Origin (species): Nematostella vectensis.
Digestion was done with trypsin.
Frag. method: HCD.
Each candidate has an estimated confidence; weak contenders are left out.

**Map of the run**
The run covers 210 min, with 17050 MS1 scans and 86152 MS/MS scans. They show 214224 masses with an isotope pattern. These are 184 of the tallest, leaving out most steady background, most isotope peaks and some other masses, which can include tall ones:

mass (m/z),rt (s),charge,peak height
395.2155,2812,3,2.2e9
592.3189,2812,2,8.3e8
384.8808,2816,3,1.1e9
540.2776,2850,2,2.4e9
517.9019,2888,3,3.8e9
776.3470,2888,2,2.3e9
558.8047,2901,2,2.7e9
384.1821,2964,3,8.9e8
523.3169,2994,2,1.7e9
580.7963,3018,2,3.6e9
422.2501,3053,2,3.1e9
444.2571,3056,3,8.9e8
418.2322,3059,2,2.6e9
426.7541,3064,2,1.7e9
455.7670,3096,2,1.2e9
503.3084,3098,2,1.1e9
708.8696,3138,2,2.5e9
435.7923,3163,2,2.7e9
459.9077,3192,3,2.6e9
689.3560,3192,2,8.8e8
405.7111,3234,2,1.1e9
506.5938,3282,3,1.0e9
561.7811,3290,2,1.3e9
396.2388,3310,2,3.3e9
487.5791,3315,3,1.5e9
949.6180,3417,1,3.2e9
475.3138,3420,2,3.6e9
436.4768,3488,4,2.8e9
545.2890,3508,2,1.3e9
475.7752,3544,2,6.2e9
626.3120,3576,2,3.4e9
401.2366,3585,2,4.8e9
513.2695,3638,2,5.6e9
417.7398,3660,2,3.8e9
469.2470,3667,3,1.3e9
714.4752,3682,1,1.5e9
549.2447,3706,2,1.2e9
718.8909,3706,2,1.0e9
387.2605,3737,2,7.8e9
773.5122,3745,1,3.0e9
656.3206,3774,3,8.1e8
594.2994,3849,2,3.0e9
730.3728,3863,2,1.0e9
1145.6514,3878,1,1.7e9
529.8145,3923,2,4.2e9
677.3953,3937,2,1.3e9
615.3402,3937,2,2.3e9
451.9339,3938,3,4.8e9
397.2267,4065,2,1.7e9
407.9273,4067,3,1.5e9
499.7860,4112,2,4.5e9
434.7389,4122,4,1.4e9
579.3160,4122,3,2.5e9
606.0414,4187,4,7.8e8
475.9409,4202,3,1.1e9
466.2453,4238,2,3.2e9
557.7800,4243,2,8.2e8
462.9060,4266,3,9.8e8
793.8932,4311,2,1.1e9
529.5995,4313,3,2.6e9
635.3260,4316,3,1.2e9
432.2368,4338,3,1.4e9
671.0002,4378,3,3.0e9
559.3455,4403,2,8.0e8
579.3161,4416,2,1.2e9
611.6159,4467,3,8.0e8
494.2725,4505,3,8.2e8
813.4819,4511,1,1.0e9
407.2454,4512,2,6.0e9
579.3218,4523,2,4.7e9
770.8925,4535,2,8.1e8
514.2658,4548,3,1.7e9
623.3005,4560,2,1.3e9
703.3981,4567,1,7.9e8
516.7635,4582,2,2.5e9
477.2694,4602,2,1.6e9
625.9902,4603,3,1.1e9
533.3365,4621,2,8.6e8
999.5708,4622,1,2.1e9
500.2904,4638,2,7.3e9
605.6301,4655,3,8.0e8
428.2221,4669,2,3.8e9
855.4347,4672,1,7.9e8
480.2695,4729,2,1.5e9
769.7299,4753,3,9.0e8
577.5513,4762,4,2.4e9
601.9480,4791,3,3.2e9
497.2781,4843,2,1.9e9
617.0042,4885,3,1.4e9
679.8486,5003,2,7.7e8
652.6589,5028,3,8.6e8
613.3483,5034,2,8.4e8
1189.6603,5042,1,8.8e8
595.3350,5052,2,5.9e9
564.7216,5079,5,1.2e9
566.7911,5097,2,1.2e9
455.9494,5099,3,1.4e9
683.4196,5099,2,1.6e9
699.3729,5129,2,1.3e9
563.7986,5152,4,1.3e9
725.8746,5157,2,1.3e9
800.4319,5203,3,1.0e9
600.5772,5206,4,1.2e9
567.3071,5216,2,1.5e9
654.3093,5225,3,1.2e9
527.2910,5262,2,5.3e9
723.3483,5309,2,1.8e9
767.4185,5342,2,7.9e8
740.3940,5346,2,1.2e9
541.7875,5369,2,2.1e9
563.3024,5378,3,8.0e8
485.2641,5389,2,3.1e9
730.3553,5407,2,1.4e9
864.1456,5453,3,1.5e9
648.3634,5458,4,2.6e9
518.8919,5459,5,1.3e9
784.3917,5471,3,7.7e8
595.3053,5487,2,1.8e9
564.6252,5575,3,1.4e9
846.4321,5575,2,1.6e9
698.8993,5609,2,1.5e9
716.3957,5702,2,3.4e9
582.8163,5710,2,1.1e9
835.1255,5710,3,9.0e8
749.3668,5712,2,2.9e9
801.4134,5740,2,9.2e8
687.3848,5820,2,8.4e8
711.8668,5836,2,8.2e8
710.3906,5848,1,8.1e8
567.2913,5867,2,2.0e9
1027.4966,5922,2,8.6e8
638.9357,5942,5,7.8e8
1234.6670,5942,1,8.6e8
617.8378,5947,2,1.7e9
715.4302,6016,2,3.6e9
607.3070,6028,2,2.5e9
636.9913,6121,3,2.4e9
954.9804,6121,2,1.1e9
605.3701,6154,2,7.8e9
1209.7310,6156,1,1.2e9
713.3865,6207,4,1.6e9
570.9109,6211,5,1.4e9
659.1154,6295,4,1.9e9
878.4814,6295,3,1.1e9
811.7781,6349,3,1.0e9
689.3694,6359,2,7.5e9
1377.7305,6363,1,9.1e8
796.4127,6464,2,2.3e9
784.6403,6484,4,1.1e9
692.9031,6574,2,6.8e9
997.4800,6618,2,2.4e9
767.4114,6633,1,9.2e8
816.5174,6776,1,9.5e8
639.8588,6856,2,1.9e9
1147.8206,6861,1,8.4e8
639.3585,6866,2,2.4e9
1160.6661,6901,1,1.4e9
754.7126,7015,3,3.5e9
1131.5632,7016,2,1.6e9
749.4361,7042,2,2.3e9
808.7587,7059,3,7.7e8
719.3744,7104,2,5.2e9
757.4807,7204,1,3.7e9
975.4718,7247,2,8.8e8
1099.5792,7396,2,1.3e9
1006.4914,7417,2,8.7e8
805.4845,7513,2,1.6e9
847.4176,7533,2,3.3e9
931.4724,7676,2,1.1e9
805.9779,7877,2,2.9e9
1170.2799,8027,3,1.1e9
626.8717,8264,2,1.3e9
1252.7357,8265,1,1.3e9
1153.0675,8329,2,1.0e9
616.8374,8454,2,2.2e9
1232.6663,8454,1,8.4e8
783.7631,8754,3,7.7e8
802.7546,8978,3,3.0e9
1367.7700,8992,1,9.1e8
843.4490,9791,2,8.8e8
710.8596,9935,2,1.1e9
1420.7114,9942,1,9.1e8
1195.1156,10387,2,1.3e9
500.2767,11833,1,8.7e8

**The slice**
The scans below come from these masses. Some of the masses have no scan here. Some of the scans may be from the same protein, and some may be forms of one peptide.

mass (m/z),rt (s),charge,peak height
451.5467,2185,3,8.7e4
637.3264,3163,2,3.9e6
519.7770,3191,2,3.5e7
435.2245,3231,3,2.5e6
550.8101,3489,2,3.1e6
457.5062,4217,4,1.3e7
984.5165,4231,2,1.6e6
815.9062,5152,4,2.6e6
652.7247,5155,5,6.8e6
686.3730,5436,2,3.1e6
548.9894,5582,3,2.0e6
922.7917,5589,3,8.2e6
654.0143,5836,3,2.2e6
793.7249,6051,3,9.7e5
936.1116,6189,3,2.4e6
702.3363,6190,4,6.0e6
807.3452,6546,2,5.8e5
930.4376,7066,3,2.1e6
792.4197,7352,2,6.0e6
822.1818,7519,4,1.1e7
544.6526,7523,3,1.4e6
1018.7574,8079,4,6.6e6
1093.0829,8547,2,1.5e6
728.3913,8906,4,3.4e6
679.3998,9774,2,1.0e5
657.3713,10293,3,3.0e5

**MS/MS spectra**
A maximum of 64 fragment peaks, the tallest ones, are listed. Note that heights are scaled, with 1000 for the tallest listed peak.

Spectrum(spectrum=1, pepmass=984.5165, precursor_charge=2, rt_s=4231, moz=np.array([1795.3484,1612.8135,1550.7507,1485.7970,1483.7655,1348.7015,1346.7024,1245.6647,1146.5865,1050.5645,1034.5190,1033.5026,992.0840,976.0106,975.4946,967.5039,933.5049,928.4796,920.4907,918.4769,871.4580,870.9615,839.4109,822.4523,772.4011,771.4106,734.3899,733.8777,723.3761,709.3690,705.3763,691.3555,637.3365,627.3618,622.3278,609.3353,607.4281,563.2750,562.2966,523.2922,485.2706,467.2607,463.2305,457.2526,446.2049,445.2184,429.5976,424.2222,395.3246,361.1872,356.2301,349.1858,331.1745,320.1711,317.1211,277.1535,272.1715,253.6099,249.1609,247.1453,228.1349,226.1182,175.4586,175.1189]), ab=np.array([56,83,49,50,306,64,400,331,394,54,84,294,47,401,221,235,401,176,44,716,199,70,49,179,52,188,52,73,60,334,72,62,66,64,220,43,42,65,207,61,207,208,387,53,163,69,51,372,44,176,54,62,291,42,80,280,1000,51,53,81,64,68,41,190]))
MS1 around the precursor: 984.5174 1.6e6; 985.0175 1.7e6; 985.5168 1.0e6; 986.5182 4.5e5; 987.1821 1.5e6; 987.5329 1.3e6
Top hit: INKEHTVLDFGSGLGGPAR
Confidence in the match: 0.99
Other candidates: none found
From: phosphoethanolamine N-methyltransferase (NEMVEDRAFT_v1g245654, A7SJF3)
Annotation:
175.1189 → y1
226.1182 → int(GPA)
228.1349 → b2
356.2301 → b3
457.2526 → y5
467.2607 → b4-H2O
485.2706 → b4
622.3278 → b5
627.3618 → y7
705.3763 → b6-H2O
723.3761 → b6
733.8777 → y15-NH3^2
771.4106 → y9
822.4523 → b7
870.9615 → y17^2
918.4769 → y10
975.4946 → parent-H2O^2
976.0106 → parent-NH3^2
1033.5026 → y11
1050.5645 → b9
1146.5865 → y12
1245.6647 → y13
1346.7024 → y14
1483.7655 → y15
1612.8135 → y16

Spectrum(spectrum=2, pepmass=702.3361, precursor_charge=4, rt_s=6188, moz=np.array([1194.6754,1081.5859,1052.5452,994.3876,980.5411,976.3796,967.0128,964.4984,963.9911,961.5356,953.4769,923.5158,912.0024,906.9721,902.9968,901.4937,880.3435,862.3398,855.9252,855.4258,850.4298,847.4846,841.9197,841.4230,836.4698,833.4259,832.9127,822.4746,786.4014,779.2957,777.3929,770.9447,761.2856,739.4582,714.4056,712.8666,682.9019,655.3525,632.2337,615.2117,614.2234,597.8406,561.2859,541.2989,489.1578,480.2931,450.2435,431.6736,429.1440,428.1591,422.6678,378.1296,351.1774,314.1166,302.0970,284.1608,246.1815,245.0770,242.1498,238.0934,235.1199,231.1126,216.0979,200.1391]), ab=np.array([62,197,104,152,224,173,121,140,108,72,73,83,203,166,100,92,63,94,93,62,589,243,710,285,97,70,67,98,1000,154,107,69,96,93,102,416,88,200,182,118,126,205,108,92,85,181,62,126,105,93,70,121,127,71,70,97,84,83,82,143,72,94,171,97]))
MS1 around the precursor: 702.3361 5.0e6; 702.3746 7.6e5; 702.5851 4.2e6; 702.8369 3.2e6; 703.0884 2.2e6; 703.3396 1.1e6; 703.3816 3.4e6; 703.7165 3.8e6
Top hit: QMADEGFTNIQFDDLTGTWRPHVK
Confidence in the match: 0.99
Other candidates: none found
From: phosphoethanolamine N-methyltransferase (NEMVEDRAFT_v1g245654, A7SJF3)
Annotation:
216.0979 → int(TN)
235.1199 → int(PH)
242.1498 → int(IQ)
245.0770 → int(DE)
246.1815 → y2
302.0970 → int(DEG)
314.1166 → b3-NH3
378.1296 → int(FDD)
428.1591 → b4-H2O
429.1440 → b4-NH3
480.2931 → y4
541.2989 → y9^2
597.8406 → y10^2
614.2234 → b6-H2O
615.2117 → b6-NH3
632.2337 → b6
655.3525 → y11^2
712.8666 → y12^2
761.2856 → b7-H2O
777.3929 → y13-H2O^2
779.2957 → b7
786.4014 → y13^2
822.4746 → y6
841.4230 → y14-H2O^2
841.9197 → y14-NH3^2
850.4298 → y14^2
862.3398 → b8-H2O
880.3435 → b8
906.9721 → y15^2
923.5158 → y7
963.9911 → y16^2
964.4984 → y16^2 iso1
976.3796 → b9-H2O
980.5411 → y8
994.3876 → b9
1081.5859 → y9
1194.6754 → y10

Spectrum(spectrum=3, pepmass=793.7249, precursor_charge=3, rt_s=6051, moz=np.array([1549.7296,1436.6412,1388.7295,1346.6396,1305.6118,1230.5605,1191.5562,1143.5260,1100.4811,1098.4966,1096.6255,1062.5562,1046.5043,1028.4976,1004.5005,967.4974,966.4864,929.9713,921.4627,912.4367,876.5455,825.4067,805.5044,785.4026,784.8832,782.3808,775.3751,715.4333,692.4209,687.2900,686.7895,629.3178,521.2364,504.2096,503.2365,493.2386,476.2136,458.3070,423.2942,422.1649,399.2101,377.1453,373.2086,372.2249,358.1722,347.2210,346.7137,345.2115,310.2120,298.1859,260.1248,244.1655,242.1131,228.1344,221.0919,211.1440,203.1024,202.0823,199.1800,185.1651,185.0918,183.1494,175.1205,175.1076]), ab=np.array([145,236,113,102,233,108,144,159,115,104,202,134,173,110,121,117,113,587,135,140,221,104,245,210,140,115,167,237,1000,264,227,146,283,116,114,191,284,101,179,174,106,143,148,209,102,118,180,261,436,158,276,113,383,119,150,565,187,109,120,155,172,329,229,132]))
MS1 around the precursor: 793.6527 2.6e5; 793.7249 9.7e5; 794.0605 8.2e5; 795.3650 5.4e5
Top hit: YGSNVPLVLMNSFNTHEETVK
Confidence in the match: 0.90
Other candidates: none found
From: UTP--glucose-1-phosphate uridylyltransferase (NEMVEDRAFT_v1g178554, A7RIW3)
Annotation:
221.0919 → b2
422.1649 → b4
493.2386 → a5
504.2096 → b5-NH3
521.2364 → b5
775.3751 → y13^2
825.4067 → y7-H2O
921.4627 → y16-NH3^2
929.9713 → y16^2
1191.5562 → y10
1305.6118 → y11
1436.6412 → y12
1549.7296 → y13

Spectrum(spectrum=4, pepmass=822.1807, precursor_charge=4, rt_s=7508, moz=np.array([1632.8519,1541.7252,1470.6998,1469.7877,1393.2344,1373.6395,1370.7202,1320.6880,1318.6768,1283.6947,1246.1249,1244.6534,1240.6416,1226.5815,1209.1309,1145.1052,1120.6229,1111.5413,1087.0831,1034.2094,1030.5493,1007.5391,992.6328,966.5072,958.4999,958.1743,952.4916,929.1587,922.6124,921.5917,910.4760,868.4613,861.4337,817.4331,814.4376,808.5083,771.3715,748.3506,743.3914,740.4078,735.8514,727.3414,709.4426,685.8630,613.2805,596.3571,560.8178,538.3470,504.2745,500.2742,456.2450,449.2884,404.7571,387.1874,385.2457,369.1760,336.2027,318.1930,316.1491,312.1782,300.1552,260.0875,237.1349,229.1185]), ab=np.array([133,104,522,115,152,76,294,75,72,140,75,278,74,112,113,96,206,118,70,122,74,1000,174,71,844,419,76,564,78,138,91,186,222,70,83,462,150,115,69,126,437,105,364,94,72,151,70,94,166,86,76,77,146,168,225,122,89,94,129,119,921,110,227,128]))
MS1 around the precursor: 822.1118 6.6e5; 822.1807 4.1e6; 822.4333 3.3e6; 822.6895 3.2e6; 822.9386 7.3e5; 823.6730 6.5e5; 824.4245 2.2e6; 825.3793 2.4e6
Top hit: LADISPSIAEDLKEAVYVSYLPTKEEYIK isolated at M+1
Confidence in the match: 0.99
Other candidates: none found
From: phosphoethanolamine N-methyltransferase (NEMVEDRAFT_v1g245654, A7SJF3)
Annotation:
229.1185 → int(DI)
300.1552 → b3
316.1491 → int(DIS)
369.1760 → int(KEE-H2O)
387.1874 → int(KEE)
456.2450 → int(PTKE)
500.2742 → b5
504.2745 → y8^2
560.8178 → y9^2
613.2805 → int(PSIAED)
685.8630 → y11^2
748.3506 → int(PTKEEY)
817.4331 → parent-H2O^4
910.4760 → y7
929.1587 → y24^3
958.1743 → y25^3
966.5072 → y16^2
1007.5391 → y8
1030.5493 → y17^2
1034.2094 → y27^3
1087.0831 → y18^2
1120.6229 → y9
1209.1309 → y20^2
1244.6534 → y21^2
1283.6947 → y10
1370.7202 → y11
1393.2344 → y24^2
1469.7877 → y12
1632.8519 → y13

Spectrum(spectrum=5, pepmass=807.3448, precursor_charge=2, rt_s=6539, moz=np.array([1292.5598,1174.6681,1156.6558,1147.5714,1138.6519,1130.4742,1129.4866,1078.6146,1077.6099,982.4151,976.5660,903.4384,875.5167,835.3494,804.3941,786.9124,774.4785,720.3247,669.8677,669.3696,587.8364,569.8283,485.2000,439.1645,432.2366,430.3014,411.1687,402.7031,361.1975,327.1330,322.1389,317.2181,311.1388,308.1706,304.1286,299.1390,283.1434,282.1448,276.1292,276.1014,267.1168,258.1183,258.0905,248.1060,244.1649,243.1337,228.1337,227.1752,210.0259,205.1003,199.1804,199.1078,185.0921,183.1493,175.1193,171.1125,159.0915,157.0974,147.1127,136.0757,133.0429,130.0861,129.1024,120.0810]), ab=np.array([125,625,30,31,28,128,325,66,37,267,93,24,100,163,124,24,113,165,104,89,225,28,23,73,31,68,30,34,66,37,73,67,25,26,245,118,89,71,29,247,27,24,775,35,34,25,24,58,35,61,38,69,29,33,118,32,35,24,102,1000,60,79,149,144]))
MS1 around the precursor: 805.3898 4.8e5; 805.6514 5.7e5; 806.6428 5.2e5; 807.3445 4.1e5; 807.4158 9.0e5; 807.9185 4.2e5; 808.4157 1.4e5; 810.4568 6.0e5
Top hit: GTYYFFDC(+57.02)QAWR
Confidence in the match: 0.99
Other candidates: none found
From: CCR4-NOT transcription complex subunit 2 (NEMVEDRAFT_v1g229512, A7S6D9)
Annotation:
120.0810 → imm. F
133.0429 → imm. C(cam)
136.0757 → imm. Y
159.0915 → imm. W
175.1193 → y1
304.1286 → b3-H2O
322.1389 → b3
361.1975 → y2
432.2366 → y3
485.2000 → b4
720.3247 → y5
835.3494 → y6
982.4151 → y7
1129.4866 → y8
1292.5598 → y9

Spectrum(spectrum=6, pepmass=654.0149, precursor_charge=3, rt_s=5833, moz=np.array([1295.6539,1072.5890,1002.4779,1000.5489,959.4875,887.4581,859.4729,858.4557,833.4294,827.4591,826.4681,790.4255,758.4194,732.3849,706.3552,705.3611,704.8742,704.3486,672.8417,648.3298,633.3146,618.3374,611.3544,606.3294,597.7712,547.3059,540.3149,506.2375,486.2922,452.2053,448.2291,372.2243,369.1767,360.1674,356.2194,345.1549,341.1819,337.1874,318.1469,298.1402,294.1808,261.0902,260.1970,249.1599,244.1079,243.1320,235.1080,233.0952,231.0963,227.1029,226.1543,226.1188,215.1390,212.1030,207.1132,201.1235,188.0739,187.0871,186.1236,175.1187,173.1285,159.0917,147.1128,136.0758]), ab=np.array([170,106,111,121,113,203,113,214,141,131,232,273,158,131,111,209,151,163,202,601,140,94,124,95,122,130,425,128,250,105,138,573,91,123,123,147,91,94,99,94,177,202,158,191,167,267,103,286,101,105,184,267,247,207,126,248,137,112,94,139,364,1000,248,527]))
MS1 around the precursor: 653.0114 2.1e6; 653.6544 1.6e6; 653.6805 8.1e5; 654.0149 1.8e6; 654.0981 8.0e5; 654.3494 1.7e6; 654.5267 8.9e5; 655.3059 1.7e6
Top hit: METEINKLIEFAPAPQK isolated at M+1
Confidence in the match: 0.99
Other candidates: none found
From: UTP--glucose-1-phosphate uridylyltransferase (NEMVEDRAFT_v1g178554, A7RIW3)
Annotation:
147.1128 → y1
233.0952 → a2
261.0902 → b2
337.1874 → int(APAP)
356.2194 → int(LIE)
372.2243 → y3
540.3149 → y5
611.3544 → y6
758.4194 → y7
887.4581 → y8
959.4875 → b8
1000.5489 → y9

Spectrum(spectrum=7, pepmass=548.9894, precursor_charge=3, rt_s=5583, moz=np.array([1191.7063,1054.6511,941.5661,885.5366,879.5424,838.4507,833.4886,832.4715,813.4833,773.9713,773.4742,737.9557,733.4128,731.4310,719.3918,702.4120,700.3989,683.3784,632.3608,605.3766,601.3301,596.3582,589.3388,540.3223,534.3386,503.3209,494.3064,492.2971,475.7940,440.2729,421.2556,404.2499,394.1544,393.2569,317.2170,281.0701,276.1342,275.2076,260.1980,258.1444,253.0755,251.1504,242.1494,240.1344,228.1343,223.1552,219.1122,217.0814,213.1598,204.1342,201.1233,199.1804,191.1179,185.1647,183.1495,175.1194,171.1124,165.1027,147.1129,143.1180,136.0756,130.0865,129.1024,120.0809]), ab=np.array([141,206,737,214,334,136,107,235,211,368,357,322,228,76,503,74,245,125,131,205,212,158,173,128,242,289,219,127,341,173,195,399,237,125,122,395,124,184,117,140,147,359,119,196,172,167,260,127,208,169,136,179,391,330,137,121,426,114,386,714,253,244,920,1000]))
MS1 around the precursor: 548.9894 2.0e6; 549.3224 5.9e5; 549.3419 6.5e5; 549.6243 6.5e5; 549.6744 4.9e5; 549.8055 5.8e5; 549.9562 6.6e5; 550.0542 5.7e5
Top hit: SKNTGLVLLSEVSLGK
Confidence in the match: 0.99
Other candidates: none found
From: Poly [ADP-ribose] polymerase (NEMVEDRAFT_v1g161451, A7RQ13)
Annotation:
129.1024 → y1-H2O
130.0865 → y1-NH3
147.1129 → y1
204.1342 → y2
240.1344 → int(SLG-H2O)
258.1444 → int(SLG)
317.2170 → y3
404.2499 → y4
503.3209 → y5
601.3301 → b6
632.3608 → y6
683.3784 → b7-NH3
700.3989 → b7
719.3918 → y7
813.4833 → b8
832.4715 → y8

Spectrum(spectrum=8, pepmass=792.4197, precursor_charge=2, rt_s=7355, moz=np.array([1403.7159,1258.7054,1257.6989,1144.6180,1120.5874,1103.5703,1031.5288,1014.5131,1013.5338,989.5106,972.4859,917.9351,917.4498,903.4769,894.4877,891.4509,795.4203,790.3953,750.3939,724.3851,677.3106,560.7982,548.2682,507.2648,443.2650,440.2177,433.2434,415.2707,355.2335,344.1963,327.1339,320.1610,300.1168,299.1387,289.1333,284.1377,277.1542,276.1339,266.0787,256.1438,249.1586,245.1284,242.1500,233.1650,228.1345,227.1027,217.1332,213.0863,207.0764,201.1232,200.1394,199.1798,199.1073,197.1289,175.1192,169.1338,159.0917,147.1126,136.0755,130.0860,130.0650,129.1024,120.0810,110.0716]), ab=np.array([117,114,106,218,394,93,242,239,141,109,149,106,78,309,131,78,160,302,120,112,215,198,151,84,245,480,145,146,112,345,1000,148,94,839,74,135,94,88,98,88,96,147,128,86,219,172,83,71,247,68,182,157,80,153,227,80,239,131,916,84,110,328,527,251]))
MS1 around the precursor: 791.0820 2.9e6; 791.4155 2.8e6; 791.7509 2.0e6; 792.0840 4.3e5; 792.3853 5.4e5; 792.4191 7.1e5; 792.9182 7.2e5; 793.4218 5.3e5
Top hit: YYLIQLLEDNTAK
Confidence in the match: 0.99
Other candidates: none found
From: Poly [ADP-ribose] polymerase (NEMVEDRAFT_v1g161451, A7RQ13)
Annotation:
129.1024 → y1-H2O
130.0860 → y1-NH3
136.0755 → imm. Y
147.1126 → y1
200.1394 → y2-H2O
201.1232 → y2-NH3
242.1500 → int(IQ)
249.1586 → int(YL-CO)
277.1542 → int(YL)
299.1387 → a2
327.1339 → b2
355.2335 → int(LIQ)
433.2434 → y4
440.2177 → b3
507.2648 → y9-H2O^2
548.2682 → y5
677.3106 → y6
790.3953 → y7
903.4769 → y8
1013.5338 → y9-H2O
1014.5131 → y9-NH3
1031.5288 → y9
1144.6180 → y10
1257.6989 → y11
1258.7054 → y11 iso1

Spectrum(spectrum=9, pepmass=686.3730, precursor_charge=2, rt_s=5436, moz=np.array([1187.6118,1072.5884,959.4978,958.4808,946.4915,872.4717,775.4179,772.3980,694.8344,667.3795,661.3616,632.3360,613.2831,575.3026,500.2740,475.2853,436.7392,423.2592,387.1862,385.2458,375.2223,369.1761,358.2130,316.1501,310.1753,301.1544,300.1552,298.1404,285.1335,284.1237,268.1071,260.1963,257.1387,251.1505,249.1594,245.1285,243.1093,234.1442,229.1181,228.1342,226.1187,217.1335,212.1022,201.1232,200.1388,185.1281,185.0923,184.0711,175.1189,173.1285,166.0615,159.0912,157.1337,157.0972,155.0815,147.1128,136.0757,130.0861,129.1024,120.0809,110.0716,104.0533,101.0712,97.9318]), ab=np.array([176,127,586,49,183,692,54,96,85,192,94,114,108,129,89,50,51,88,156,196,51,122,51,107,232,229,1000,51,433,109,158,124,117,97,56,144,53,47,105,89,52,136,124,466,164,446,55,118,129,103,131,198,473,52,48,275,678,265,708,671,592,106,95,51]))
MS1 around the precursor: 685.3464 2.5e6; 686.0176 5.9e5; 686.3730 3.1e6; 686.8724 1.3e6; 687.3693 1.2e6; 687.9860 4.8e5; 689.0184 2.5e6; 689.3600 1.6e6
Top hit: LADISPSIAEDLK
Confidence in the match: 0.99
Other candidates: none found
From: phosphoethanolamine N-methyltransferase (NEMVEDRAFT_v1g245654, A7SJF3)
Annotation:
129.1024 → y1-H2O
130.0861 → y1-NH3
147.1128 → y1
157.1337 → a2
185.1281 → b2
260.1963 → y2
298.1404 → int(DIS-H2O)
300.1552 → b3
316.1501 → int(DIS)
375.2223 → y3
387.1862 → int(ADIS)
436.7392 → y8^2
500.2740 → b5
575.3026 → y5
613.2831 → int(PSIAED)
775.4179 → y7
872.4717 → y8
959.4978 → y9
1072.5884 → y10
1187.6118 → y11

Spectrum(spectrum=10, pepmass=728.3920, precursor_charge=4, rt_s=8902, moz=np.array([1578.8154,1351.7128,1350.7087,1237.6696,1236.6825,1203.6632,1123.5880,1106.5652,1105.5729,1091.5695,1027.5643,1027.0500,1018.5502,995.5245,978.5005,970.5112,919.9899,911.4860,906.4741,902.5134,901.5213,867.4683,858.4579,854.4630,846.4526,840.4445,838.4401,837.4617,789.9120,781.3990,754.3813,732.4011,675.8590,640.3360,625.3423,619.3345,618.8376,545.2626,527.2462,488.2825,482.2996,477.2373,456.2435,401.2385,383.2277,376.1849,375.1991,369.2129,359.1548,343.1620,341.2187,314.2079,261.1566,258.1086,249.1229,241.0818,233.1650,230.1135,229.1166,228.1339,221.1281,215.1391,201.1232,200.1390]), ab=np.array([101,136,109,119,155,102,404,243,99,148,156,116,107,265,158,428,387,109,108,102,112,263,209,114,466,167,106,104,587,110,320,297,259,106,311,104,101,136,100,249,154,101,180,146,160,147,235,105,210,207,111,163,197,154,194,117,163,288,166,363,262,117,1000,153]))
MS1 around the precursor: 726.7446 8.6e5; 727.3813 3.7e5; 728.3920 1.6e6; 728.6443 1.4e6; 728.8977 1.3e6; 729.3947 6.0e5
Top hit: SLISVTQELTFLDLNIQQIEHLNNK
Confidence in the match: 0.99
Other candidates: none found
From: UTP--glucose-1-phosphate uridylyltransferase (NEMVEDRAFT_v1g178554, A7RIW3)
Annotation:
200.1390 → int(LN-CO)
201.1232 → b2
215.1391 → int(LT)
221.1281 → int(TF-CO)
228.1339 → int(LN)
229.1166 → int(LD)
230.1135 → int(TQ)
249.1229 → int(TF)
258.1086 → int(QE)
261.1566 → y2
314.2079 → b3
341.2187 → int(LNI)
343.1620 → int(DLN)
359.1548 → int(TQE)
375.1991 → y3
376.1849 → int(FLD)
383.2277 → b4-H2O
401.2385 → b4
456.2435 → int(LDLN)
477.2373 → int(TFLD)
482.2996 → b5-H2O
488.2825 → y4
618.8376 → y10^2
619.3345 → y10^2 iso1
625.3423 → y5
675.8590 → y11^2
732.4011 → y12^2
754.3813 → y6
781.3990 → y13-NH3^2
789.9120 → y13^2
840.4445 → b8-H2O
846.4526 → y14^2
858.4579 → b8
867.4683 → y7
911.4860 → y15-NH3^2
919.9899 → y15^2
970.5112 → y16^2
978.5005 → y8-NH3
995.5245 → y8
1018.5502 → y17-NH3^2
1027.0500 → y17^2
1091.5695 → y18^2
1105.5729 → y9-H2O
1106.5652 → y9-NH3
1123.5880 → y9
1236.6825 → y10
1350.7087 → y11
1351.7128 → y11 iso1
1578.8154 → y13

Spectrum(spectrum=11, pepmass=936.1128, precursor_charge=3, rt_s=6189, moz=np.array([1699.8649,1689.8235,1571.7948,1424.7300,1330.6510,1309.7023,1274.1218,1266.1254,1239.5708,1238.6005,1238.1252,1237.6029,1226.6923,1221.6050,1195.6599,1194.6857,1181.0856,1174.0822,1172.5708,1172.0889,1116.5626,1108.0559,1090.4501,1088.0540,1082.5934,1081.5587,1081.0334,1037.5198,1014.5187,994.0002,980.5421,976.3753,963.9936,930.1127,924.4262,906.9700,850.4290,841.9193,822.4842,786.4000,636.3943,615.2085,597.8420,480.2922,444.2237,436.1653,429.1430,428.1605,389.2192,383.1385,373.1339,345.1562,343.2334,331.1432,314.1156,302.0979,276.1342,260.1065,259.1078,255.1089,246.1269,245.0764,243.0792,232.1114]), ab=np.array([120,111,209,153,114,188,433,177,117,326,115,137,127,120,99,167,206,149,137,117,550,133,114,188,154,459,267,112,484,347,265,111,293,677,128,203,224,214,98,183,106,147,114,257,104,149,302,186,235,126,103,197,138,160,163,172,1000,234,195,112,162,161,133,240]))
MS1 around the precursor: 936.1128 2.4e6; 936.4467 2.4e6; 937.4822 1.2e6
Same neutral mass as scan 2, at another charge and at about the same time. The peaks in common include scan 2's y4, y8, y10, y10^2, y13^2, y14^2, y15^2 and y16^2.
Top hit: QMADEGFTNIQFDDLTGTWRPHVK
Confidence in the match: 0.99
Other candidates: none found
From: phosphoethanolamine N-methyltransferase (NEMVEDRAFT_v1g245654, A7SJF3)
Annotation:
232.1114 → a2
243.0792 → b2-NH3
245.0764 → int(DE)
260.1065 → b2
276.1342 → int(QF)
302.0979 → int(DEG)
314.1156 → b3-NH3
331.1432 → b3
345.1562 → int(GTW)
373.1339 → int(ADEG)
389.2192 → int(IQF)
428.1605 → b4-H2O
429.1430 → b4-NH3
480.2922 → y4
597.8420 → y10^2
615.2085 → b6-NH3
636.3943 → y5
786.4000 → y13^2
841.9193 → y14-NH3^2
850.4290 → y14^2
906.9700 → y15^2
930.1127 → parent-H2O^3
963.9936 → y16^2
976.3753 → b9-H2O
980.5421 → y8
1014.5187 → y17^2
1088.0540 → y18^2
1090.4501 → b10-NH3
1108.0559 → y19-NH3^2
1116.5626 → y19^2
1172.0889 → y20-H2O^2
1172.5708 → y20-NH3^2
1181.0856 → y20^2
1194.6857 → y10
1238.6005 → y21^2
1274.1218 → y22^2
1309.7023 → y11
1424.7300 → y12
1571.7948 → y13
1699.8649 → y14

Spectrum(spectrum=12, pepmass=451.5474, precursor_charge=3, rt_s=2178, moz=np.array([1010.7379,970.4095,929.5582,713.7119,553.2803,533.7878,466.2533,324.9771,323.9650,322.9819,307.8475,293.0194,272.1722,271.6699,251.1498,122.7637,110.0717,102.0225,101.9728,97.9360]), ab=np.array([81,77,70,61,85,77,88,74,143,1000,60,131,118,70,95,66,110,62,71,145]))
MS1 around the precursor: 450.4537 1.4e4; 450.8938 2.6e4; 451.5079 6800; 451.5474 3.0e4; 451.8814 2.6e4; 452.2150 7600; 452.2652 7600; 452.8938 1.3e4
Top hit: IHC(+57.02)FNQSGHPR
Confidence in the match: 0.90
Other candidates: none found
From: UTP--glucose-1-phosphate uridylyltransferase (NEMVEDRAFT_v1g178554, A7RIW3)
Annotation:
110.0717 → imm. H
251.1498 → b2
272.1722 → y2
466.2533 → y4
553.2803 → y5

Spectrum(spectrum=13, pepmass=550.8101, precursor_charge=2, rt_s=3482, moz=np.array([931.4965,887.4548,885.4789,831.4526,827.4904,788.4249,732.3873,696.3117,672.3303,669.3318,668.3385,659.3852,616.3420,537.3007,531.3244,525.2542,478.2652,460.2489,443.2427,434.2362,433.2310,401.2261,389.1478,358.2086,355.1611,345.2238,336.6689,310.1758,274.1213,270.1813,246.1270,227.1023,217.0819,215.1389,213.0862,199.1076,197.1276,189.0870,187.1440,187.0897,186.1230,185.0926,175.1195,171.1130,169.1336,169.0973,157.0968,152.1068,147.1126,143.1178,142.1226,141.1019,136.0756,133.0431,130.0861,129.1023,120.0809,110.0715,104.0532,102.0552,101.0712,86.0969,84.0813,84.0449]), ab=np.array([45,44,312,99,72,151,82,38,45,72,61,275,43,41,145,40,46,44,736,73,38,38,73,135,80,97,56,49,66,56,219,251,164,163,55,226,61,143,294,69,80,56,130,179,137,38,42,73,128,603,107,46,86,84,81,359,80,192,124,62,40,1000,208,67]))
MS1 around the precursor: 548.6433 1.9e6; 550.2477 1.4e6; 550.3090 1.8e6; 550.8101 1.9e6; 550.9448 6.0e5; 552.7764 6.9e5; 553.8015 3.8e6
Top hit: LTPEQSVGLR isolated at M+1
Confidence in the match: 0.90
Other candidates: none found
From: Probable glutamine--tRNA ligase (NEMVEDRAFT_v1g167786, A7S8N2)
Annotation:
84.0449 → imm. E-H2O
86.0969 → imm. L/I
101.0712 → imm. Q
102.0552 → imm. E
175.1195 → y1
187.1440 → a2
197.1276 → b2-H2O
215.1389 → b2
270.1813 → int(VGL)
345.2238 → y3
355.1611 → int(PEQ)
434.2362 → y8-H2O^2
443.2427 → y8^2
531.3244 → y5
659.3852 → y6
788.4249 → y7
885.4789 → y8

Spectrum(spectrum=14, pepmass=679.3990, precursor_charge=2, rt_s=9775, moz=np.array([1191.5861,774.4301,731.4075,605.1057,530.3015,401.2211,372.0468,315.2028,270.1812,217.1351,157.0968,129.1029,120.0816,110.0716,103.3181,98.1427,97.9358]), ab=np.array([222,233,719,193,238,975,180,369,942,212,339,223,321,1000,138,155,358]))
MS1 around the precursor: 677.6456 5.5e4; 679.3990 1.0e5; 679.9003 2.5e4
Top hit: (+43.01)-LIMLLPVGYPAK
Confidence in the match: 0.40
Other candidates: none found
From: Iodotyrosine deiodinase (v1g105379, A7S5D9), if the peptide is right
Annotation:
129.1029 → a1
157.0968 → b1
270.1812 → b2
315.2028 → y3
401.2211 → b3
731.4075 → y7

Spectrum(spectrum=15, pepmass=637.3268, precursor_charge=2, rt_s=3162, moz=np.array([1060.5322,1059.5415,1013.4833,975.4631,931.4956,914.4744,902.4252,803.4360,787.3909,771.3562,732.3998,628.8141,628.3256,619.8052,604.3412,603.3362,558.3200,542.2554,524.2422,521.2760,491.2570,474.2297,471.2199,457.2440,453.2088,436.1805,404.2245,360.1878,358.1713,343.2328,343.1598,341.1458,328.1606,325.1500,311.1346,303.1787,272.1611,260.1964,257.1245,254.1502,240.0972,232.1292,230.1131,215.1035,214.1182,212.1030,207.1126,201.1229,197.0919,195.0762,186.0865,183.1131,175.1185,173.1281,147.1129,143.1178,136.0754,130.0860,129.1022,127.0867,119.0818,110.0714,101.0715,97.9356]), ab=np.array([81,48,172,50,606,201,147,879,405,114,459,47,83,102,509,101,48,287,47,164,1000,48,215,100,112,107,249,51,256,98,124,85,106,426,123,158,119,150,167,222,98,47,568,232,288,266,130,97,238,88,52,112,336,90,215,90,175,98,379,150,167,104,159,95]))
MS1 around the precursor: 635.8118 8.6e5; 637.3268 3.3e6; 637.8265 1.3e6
Top hit: (+42.01)-ATQQAQISTQR
Confidence in the match: 0.99
Other candidates: none found
From: Guanine nucleotide-binding protein subunit gamma (NEMVEDRAFT_v1g212694, A7SI97)
Annotation:
101.0715 → imm. Q
173.1281 → int(IS-CO)
175.1185 → y1
183.1131 → int(IS-H2O)
197.0919 → b2-H2O
201.1229 → int(IS)
212.1030 → int(TQ-H2O)
215.1035 → b2
230.1131 → int(TQ)
257.1245 → int(QQ)
303.1787 → y2
325.1500 → b3-H2O
328.1606 → int(QQA)
343.1598 → b3
358.1713 → int(TQQ)
404.2245 → y3
453.2088 → b4-H2O
457.2440 → y8-H2O^2
471.2199 → b4
474.2297 → y4-NH3
491.2570 → y4
521.2760 → y9-H2O^2
524.2422 → b5-H2O
542.2554 → b5
604.3412 → y5
628.3256 → parent-H2O^2
628.8141 → parent-NH3^2
732.3998 → y6
803.4360 → y7
914.4744 → y8-NH3
931.4956 → y8

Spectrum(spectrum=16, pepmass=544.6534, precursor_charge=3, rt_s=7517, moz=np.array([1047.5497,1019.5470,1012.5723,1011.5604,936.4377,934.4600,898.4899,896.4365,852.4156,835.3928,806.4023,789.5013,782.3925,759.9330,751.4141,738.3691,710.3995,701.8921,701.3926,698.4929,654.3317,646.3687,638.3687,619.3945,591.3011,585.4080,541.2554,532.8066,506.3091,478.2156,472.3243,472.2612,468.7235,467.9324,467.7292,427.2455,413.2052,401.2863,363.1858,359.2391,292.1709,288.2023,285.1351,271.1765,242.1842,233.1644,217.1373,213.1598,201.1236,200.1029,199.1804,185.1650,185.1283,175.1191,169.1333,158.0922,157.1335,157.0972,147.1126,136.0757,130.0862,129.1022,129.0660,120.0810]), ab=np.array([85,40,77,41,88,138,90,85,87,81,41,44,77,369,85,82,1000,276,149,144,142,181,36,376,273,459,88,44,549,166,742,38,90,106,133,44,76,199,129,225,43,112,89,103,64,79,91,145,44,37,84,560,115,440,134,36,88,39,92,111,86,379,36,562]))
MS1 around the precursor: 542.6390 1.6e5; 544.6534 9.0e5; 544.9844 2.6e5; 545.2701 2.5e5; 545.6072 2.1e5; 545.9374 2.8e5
Top hit: no peptide assigned

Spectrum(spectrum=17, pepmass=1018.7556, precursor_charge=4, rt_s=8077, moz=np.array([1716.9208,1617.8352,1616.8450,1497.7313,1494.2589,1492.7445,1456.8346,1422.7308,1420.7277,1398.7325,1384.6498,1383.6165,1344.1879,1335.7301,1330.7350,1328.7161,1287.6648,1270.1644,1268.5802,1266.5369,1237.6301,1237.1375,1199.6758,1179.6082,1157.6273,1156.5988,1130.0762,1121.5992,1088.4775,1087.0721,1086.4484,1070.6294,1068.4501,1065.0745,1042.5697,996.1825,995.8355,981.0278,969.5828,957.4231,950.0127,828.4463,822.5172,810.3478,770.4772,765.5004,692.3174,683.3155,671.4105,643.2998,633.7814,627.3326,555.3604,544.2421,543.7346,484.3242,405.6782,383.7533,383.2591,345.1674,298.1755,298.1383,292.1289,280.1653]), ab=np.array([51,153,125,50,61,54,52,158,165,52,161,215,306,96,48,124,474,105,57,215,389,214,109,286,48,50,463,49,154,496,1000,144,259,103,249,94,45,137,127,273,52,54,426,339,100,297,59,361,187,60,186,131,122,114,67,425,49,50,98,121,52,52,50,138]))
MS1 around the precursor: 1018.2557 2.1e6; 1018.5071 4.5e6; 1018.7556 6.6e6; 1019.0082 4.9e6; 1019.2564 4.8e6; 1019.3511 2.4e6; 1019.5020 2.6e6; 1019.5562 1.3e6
Top hit: HPQGENFFEPTVLTDVSPDMLVC(+57.02)KEETFGPLAPLVR isolated at M+2
Confidence in the match: 0.99
Other candidates: none found
From: Succinate-semialdehyde dehydrogenase (NEMVEDRAFT_v1g162370, A7RT61)
Annotation:
280.1653 → int(PTV-H2O)
298.1755 → int(PTV)
345.1674 → b3-H2O
383.2591 → y7^2
405.6782 → b7^2
484.3242 → y4
543.7346 → b9^2
555.3604 → y5
627.3326 → int(PTVLTD)
633.7814 → b11-H2O^2
683.3155 → b12-H2O^2
692.3174 → b12^2
765.5004 → y7
810.3478 → b7
822.5172 → y8
957.4231 → b8
969.5828 → y9
1068.4501 → b9-H2O
1070.6294 → y10
1086.4484 → b9
1130.0762 → y20^2
1179.6082 → y21^2
1199.6758 → y11
1237.1375 → y22^2
1237.6301 → y22^2 iso1
1266.5369 → b11-H2O
1287.6648 → y23^2
1328.7161 → y12
1344.1879 → y24^2
1383.6165 → b12
1456.8346 → y13
1616.8450 → y14
1617.8352 → y14 iso1

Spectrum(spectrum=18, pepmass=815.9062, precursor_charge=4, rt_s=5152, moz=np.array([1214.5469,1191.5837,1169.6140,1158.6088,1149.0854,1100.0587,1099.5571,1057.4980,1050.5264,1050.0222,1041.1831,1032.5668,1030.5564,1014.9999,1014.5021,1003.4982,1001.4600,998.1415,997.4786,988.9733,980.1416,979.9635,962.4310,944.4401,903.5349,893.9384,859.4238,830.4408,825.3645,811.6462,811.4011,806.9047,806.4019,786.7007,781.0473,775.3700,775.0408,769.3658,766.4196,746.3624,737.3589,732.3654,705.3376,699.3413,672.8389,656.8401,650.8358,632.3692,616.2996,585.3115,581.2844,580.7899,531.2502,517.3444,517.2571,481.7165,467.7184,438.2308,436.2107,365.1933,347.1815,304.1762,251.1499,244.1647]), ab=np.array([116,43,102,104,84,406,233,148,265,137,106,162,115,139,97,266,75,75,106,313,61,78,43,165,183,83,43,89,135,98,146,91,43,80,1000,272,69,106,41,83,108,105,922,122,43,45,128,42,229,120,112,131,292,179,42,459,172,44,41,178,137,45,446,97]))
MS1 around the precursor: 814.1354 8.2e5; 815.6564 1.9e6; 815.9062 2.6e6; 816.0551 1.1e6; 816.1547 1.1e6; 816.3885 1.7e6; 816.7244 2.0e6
Top hit: HLAANTGC(+57.02)HVVALELQEDMHESAIDLTKR isolated at M+2
Confidence in the match: 0.99
Other candidates: none found
From: phosphoethanolamine N-methyltransferase (NEMVEDRAFT_v1g245654, A7SJF3)
Annotation:
251.1499 → b2
304.1762 → b3-H2O
481.7165 → b9^2
517.3444 → y4
531.2502 → b10^2
580.7899 → b11^2
585.3115 → y10^2
616.2996 → b12^2
632.3692 → y5
650.8358 → y11^2
672.8389 → b13^2
699.3413 → y12-H2O^2
737.3589 → b14^2
825.3645 → b8
903.5349 → y8
962.4310 → b9
979.9635 → b18^2
1003.4982 → y27^3
1014.5021 → y17^2
1014.9999 → y17^2 iso1
1032.5668 → y9
1041.1831 → y28^3
1050.0222 → y18^2
1050.5264 → y18^2 iso1
1099.5571 → y19^2
1100.0587 → y19^2 iso1
1149.0854 → y20^2
1169.6140 → y10

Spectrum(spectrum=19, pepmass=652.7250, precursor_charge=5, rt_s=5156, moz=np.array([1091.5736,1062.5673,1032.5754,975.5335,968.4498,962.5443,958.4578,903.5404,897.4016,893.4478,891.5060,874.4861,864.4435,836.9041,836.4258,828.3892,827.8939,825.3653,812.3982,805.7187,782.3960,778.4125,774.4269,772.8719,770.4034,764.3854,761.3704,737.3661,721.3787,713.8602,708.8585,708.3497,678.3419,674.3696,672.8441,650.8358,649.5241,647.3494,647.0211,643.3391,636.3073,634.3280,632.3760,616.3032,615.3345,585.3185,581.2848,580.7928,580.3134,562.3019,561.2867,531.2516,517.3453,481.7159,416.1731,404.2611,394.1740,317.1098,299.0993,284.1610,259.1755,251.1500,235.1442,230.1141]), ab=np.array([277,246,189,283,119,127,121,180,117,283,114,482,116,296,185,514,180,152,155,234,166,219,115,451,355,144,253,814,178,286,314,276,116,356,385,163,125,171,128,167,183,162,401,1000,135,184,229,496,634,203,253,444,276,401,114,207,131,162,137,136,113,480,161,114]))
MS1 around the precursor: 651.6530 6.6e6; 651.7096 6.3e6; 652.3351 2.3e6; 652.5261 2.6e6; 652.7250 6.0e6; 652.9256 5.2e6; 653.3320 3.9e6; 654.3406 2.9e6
Top hit: HLAANTGC(+57.02)HVVALELQEDMHESAIDLTKR isolated at M+1
Confidence in the match: 0.98
Other candidates: none found
From: phosphoethanolamine N-methyltransferase (NEMVEDRAFT_v1g245654, A7SJF3)
Annotation:
251.1500 → b2
259.1755 → y4^2
404.2611 → y3
481.7159 → b9^2
517.3453 → y4
531.2516 → b10^2
585.3185 → y10^2
616.3032 → b12^2
632.3760 → y5
650.8358 → y11^2
672.8441 → b13^2
708.3497 → y12^2
737.3661 → b14^2
772.8719 → y13^2
825.3653 → b8
827.8939 → y14-H2O^2
828.3892 → y14-NH3^2
836.9041 → y14^2
893.4478 → y15^2
1032.5754 → y9

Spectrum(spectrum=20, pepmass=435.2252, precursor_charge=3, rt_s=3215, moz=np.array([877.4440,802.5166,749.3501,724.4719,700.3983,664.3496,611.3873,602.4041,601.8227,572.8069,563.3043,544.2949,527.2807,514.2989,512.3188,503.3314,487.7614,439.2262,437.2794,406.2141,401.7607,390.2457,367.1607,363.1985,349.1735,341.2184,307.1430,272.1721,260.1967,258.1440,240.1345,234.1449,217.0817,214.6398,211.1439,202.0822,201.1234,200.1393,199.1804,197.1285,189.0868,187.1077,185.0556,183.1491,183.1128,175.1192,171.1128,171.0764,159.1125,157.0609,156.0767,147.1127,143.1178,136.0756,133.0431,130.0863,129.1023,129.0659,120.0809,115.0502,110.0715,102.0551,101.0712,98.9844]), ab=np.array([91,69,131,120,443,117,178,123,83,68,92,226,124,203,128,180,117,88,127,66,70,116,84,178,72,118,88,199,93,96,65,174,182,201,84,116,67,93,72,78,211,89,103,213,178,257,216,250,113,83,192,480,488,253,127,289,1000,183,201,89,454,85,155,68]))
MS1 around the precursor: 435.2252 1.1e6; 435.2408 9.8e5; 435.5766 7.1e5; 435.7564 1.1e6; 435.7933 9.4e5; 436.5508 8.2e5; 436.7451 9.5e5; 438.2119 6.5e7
Top hit: TDPLKVEDVC(+57.02)K
Confidence in the match: 0.99
Other candidates: none found
From: phosphoethanolamine N-methyltransferase (NEMVEDRAFT_v1g245654, A7SJF3)
Annotation:
102.0551 → imm. E
129.1023 → y1-H2O
130.0863 → y1-NH3
133.0431 → imm. C(cam)
147.1127 → y1
189.0868 → a2
217.0817 → b2
307.1430 → y2
363.1985 → y9^3
406.2141 → y3
439.2262 → y7^2
544.2949 → y9^2
749.3501 → y6
877.4440 → y7

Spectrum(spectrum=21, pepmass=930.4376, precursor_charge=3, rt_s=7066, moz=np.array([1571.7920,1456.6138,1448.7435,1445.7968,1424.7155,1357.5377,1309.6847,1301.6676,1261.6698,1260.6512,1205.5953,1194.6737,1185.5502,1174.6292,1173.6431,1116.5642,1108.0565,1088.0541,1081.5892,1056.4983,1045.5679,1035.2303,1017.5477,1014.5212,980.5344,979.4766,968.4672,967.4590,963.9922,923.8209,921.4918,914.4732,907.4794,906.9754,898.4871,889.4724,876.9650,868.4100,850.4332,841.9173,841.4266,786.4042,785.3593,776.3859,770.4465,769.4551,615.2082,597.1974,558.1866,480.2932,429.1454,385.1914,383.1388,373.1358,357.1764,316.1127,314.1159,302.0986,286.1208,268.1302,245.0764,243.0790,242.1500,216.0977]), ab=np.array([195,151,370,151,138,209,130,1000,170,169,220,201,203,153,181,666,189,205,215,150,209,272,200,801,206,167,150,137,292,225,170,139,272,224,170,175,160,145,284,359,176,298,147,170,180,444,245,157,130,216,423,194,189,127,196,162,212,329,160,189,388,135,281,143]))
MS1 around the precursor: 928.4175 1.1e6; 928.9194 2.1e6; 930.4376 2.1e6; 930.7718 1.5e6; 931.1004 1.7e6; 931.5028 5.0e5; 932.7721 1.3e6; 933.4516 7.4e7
Against scan 2, the neutral mass is about 17.02 Da lighter. The peaks in common include that scan's y4, y8, y9, y10, y13^2, y14^2, y15^2 and y16^2. Shifted by that mass: scan 2's b6 to 615.2082.
Top hit: (-17.03)-QMADEGFTNIQFDDLTGTWRPHVK
Confidence in the match: 0.99
Other candidates: none found
From: phosphoethanolamine N-methyltransferase (NEMVEDRAFT_v1g245654, A7SJF3)
Annotation:
216.0977 → int(TN)
242.1500 → int(IQ)
243.0790 → b2
245.0764 → int(DE)
286.1208 → a3
302.0986 → int(DEG)
314.1159 → b3
316.1127 → int(ADE)
373.1358 → int(ADEG)
429.1454 → b4
480.2932 → y4
558.1866 → b5
597.1974 → b6-H2O
615.2082 → b6
786.4042 → y13^2
841.4266 → y14-H2O^2
841.9173 → y14-NH3^2
850.4332 → y14^2
906.9754 → y15^2
907.4794 → y15^2 iso1
963.9922 → y16^2
980.5344 → y8
1014.5212 → y17^2
1081.5892 → y9
1088.0541 → y18^2
1108.0565 → y19-NH3^2
1116.5642 → y19^2
1194.6737 → y10
1309.6847 → y11
1424.7155 → y12
1571.7920 → y13

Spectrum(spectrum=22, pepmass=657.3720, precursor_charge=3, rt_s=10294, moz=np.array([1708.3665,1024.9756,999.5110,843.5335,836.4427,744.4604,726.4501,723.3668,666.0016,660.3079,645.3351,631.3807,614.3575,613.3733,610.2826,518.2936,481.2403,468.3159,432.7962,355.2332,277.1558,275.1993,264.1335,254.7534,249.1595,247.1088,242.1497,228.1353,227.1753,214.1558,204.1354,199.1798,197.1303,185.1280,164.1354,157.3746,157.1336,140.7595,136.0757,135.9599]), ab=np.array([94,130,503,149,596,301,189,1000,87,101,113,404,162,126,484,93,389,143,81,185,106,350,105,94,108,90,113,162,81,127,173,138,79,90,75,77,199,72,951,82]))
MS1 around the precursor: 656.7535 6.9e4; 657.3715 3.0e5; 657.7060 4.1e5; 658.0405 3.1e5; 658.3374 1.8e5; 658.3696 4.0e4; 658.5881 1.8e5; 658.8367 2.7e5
Top hit: QILIYLVQYLLENYGK
Confidence in the match: 0.99
Other candidates: none found
From: Peptidase M14 domain-containing protein (NEMVEDRAFT_v1g50259, A7S4K6)
Annotation:
136.0757 → imm. Y
199.1798 → int(IL-CO)
204.1354 → y2
214.1558 → a2
227.1753 → int(IL)
228.1353 → int(VQ)
242.1497 → b2
249.1595 → int(IY-CO)
277.1558 → int(IY)
355.2332 → b3
468.3159 → b4
481.2403 → y4
518.2936 → int(QYLL)
610.2826 → y5
613.3733 → b5-H2O
614.3575 → b5-NH3
631.3807 → b5
723.3668 → y6
726.4501 → b6-H2O
744.4604 → b6
836.4427 → y7
843.5335 → b7
999.5110 → y8

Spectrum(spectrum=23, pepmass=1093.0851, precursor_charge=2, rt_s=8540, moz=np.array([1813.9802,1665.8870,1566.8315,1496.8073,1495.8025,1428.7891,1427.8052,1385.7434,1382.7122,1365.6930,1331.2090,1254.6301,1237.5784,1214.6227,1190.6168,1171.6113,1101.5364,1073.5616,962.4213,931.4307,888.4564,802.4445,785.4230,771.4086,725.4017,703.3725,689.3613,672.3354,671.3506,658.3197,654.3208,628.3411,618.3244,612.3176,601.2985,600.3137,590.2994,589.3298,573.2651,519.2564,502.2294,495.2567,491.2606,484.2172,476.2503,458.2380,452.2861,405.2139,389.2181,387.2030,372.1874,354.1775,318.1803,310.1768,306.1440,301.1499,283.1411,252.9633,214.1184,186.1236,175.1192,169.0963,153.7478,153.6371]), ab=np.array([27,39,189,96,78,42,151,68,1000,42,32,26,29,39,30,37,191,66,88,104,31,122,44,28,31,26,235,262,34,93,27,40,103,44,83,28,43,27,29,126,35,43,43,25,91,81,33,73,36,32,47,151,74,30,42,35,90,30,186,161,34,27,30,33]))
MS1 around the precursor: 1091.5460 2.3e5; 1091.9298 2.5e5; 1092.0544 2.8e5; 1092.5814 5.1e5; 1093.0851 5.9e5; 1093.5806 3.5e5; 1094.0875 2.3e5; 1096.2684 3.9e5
Top hit: unassigned

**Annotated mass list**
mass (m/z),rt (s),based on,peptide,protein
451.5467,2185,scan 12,IHC(+57.02)FNQSGHPR,UTP--glucose-1-phosphate uridylyltransferase (A7RIW3)
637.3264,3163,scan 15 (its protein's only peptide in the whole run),(+42.01)-ATQQAQISTQR,Guanine nucleotide-binding protein subunit gamma (A7SI97) (rests on one peptide)
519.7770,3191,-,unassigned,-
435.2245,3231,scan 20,TDPLKVEDVC(+57.02)K,phosphoethanolamine N-methyltransferase (A7SJF3)
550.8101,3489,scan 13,LTPEQSVGLR isolated at M+1,Probable glutamine--tRNA ligase (A7S8N2)
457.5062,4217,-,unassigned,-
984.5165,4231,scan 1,INKEHTVLDFGSGLGGPAR,phosphoethanolamine N-methyltransferase (A7SJF3)
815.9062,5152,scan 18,HLAANTGC(+57.02)HVVALELQEDMHESAIDLTKR isolated at M+2,phosphoethanolamine N-methyltransferase (A7SJF3)
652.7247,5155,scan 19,HLAANTGC(+57.02)HVVALELQEDMHESAIDLTKR isolated at M+1,phosphoethanolamine N-methyltransferase (A7SJF3)
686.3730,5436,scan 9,LADISPSIAEDLK,phosphoethanolamine N-methyltransferase (A7SJF3)
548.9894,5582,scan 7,SKNTGLVLLSEVSLGK,Poly [ADP-ribose] polymerase (A7RQ13)
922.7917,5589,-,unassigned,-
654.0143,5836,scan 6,METEINKLIEFAPAPQK isolated at M+1,UTP--glucose-1-phosphate uridylyltransferase (A7RIW3)
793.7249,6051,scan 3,YGSNVPLVLMNSFNTHEETVK,UTP--glucose-1-phosphate uridylyltransferase (A7RIW3)
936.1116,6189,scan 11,QMADEGFTNIQFDDLTGTWRPHVK,phosphoethanolamine N-methyltransferase (A7SJF3)
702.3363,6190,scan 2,QMADEGFTNIQFDDLTGTWRPHVK,phosphoethanolamine N-methyltransferase (A7SJF3)
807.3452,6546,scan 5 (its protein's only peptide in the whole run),GTYYFFDC(+57.02)QAWR,CCR4-NOT transcription complex subunit 2 (A7S6D9) (rests on one peptide)
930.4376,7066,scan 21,(-17.03)-QMADEGFTNIQFDDLTGTWRPHVK,phosphoethanolamine N-methyltransferase (A7SJF3)
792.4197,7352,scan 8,YYLIQLLEDNTAK,Poly [ADP-ribose] polymerase (A7RQ13)
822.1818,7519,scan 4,LADISPSIAEDLKEAVYVSYLPTKEEYIK isolated at M+1,phosphoethanolamine N-methyltransferase (A7SJF3)
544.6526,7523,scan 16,unassigned,-
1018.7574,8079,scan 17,HPQGENFFEPTVLTDVSPDMLVC(+57.02)KEETFGPLAPLVR isolated at M+2,Succinate-semialdehyde dehydrogenase (A7RT61)
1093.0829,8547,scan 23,unassigned,-
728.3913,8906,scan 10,SLISVTQELTFLDLNIQQIEHLNNK,UTP--glucose-1-phosphate uridylyltransferase (A7RIW3)
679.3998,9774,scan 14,(+43.01)-LIMLLPVGYPAK (only a guess),"v1g105379, if the peptide is right"
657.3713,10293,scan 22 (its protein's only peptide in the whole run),QILIYLVQYLLENYGK,Peptidase M14 domain-containing protein (A7S4K6) (rests on one peptide)

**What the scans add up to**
- Scans 1, 2, 4, 9, 11, 18, 19, 20 and 21: 6 peptides of phosphoethanolamine N-methyltransferase (NEMVEDRAFT_v1g245654, A7SJF3). These scans cover residues 33-43, 64-111 and 174-226 of its 278 residues.
- Scans 3, 6, 10 and 12: 4 peptides of UTP--glucose-1-phosphate uridylyltransferase (NEMVEDRAFT_v1g178554, A7RIW3). These scans cover residues 28-44, 123-168 and 180-190 of its 500 residues.
- Scans 7 and 8: 2 peptides of Poly [ADP-ribose] polymerase (NEMVEDRAFT_v1g161451, A7RQ13). These scans cover residues 48-60 and 390-405 of its 492 residues.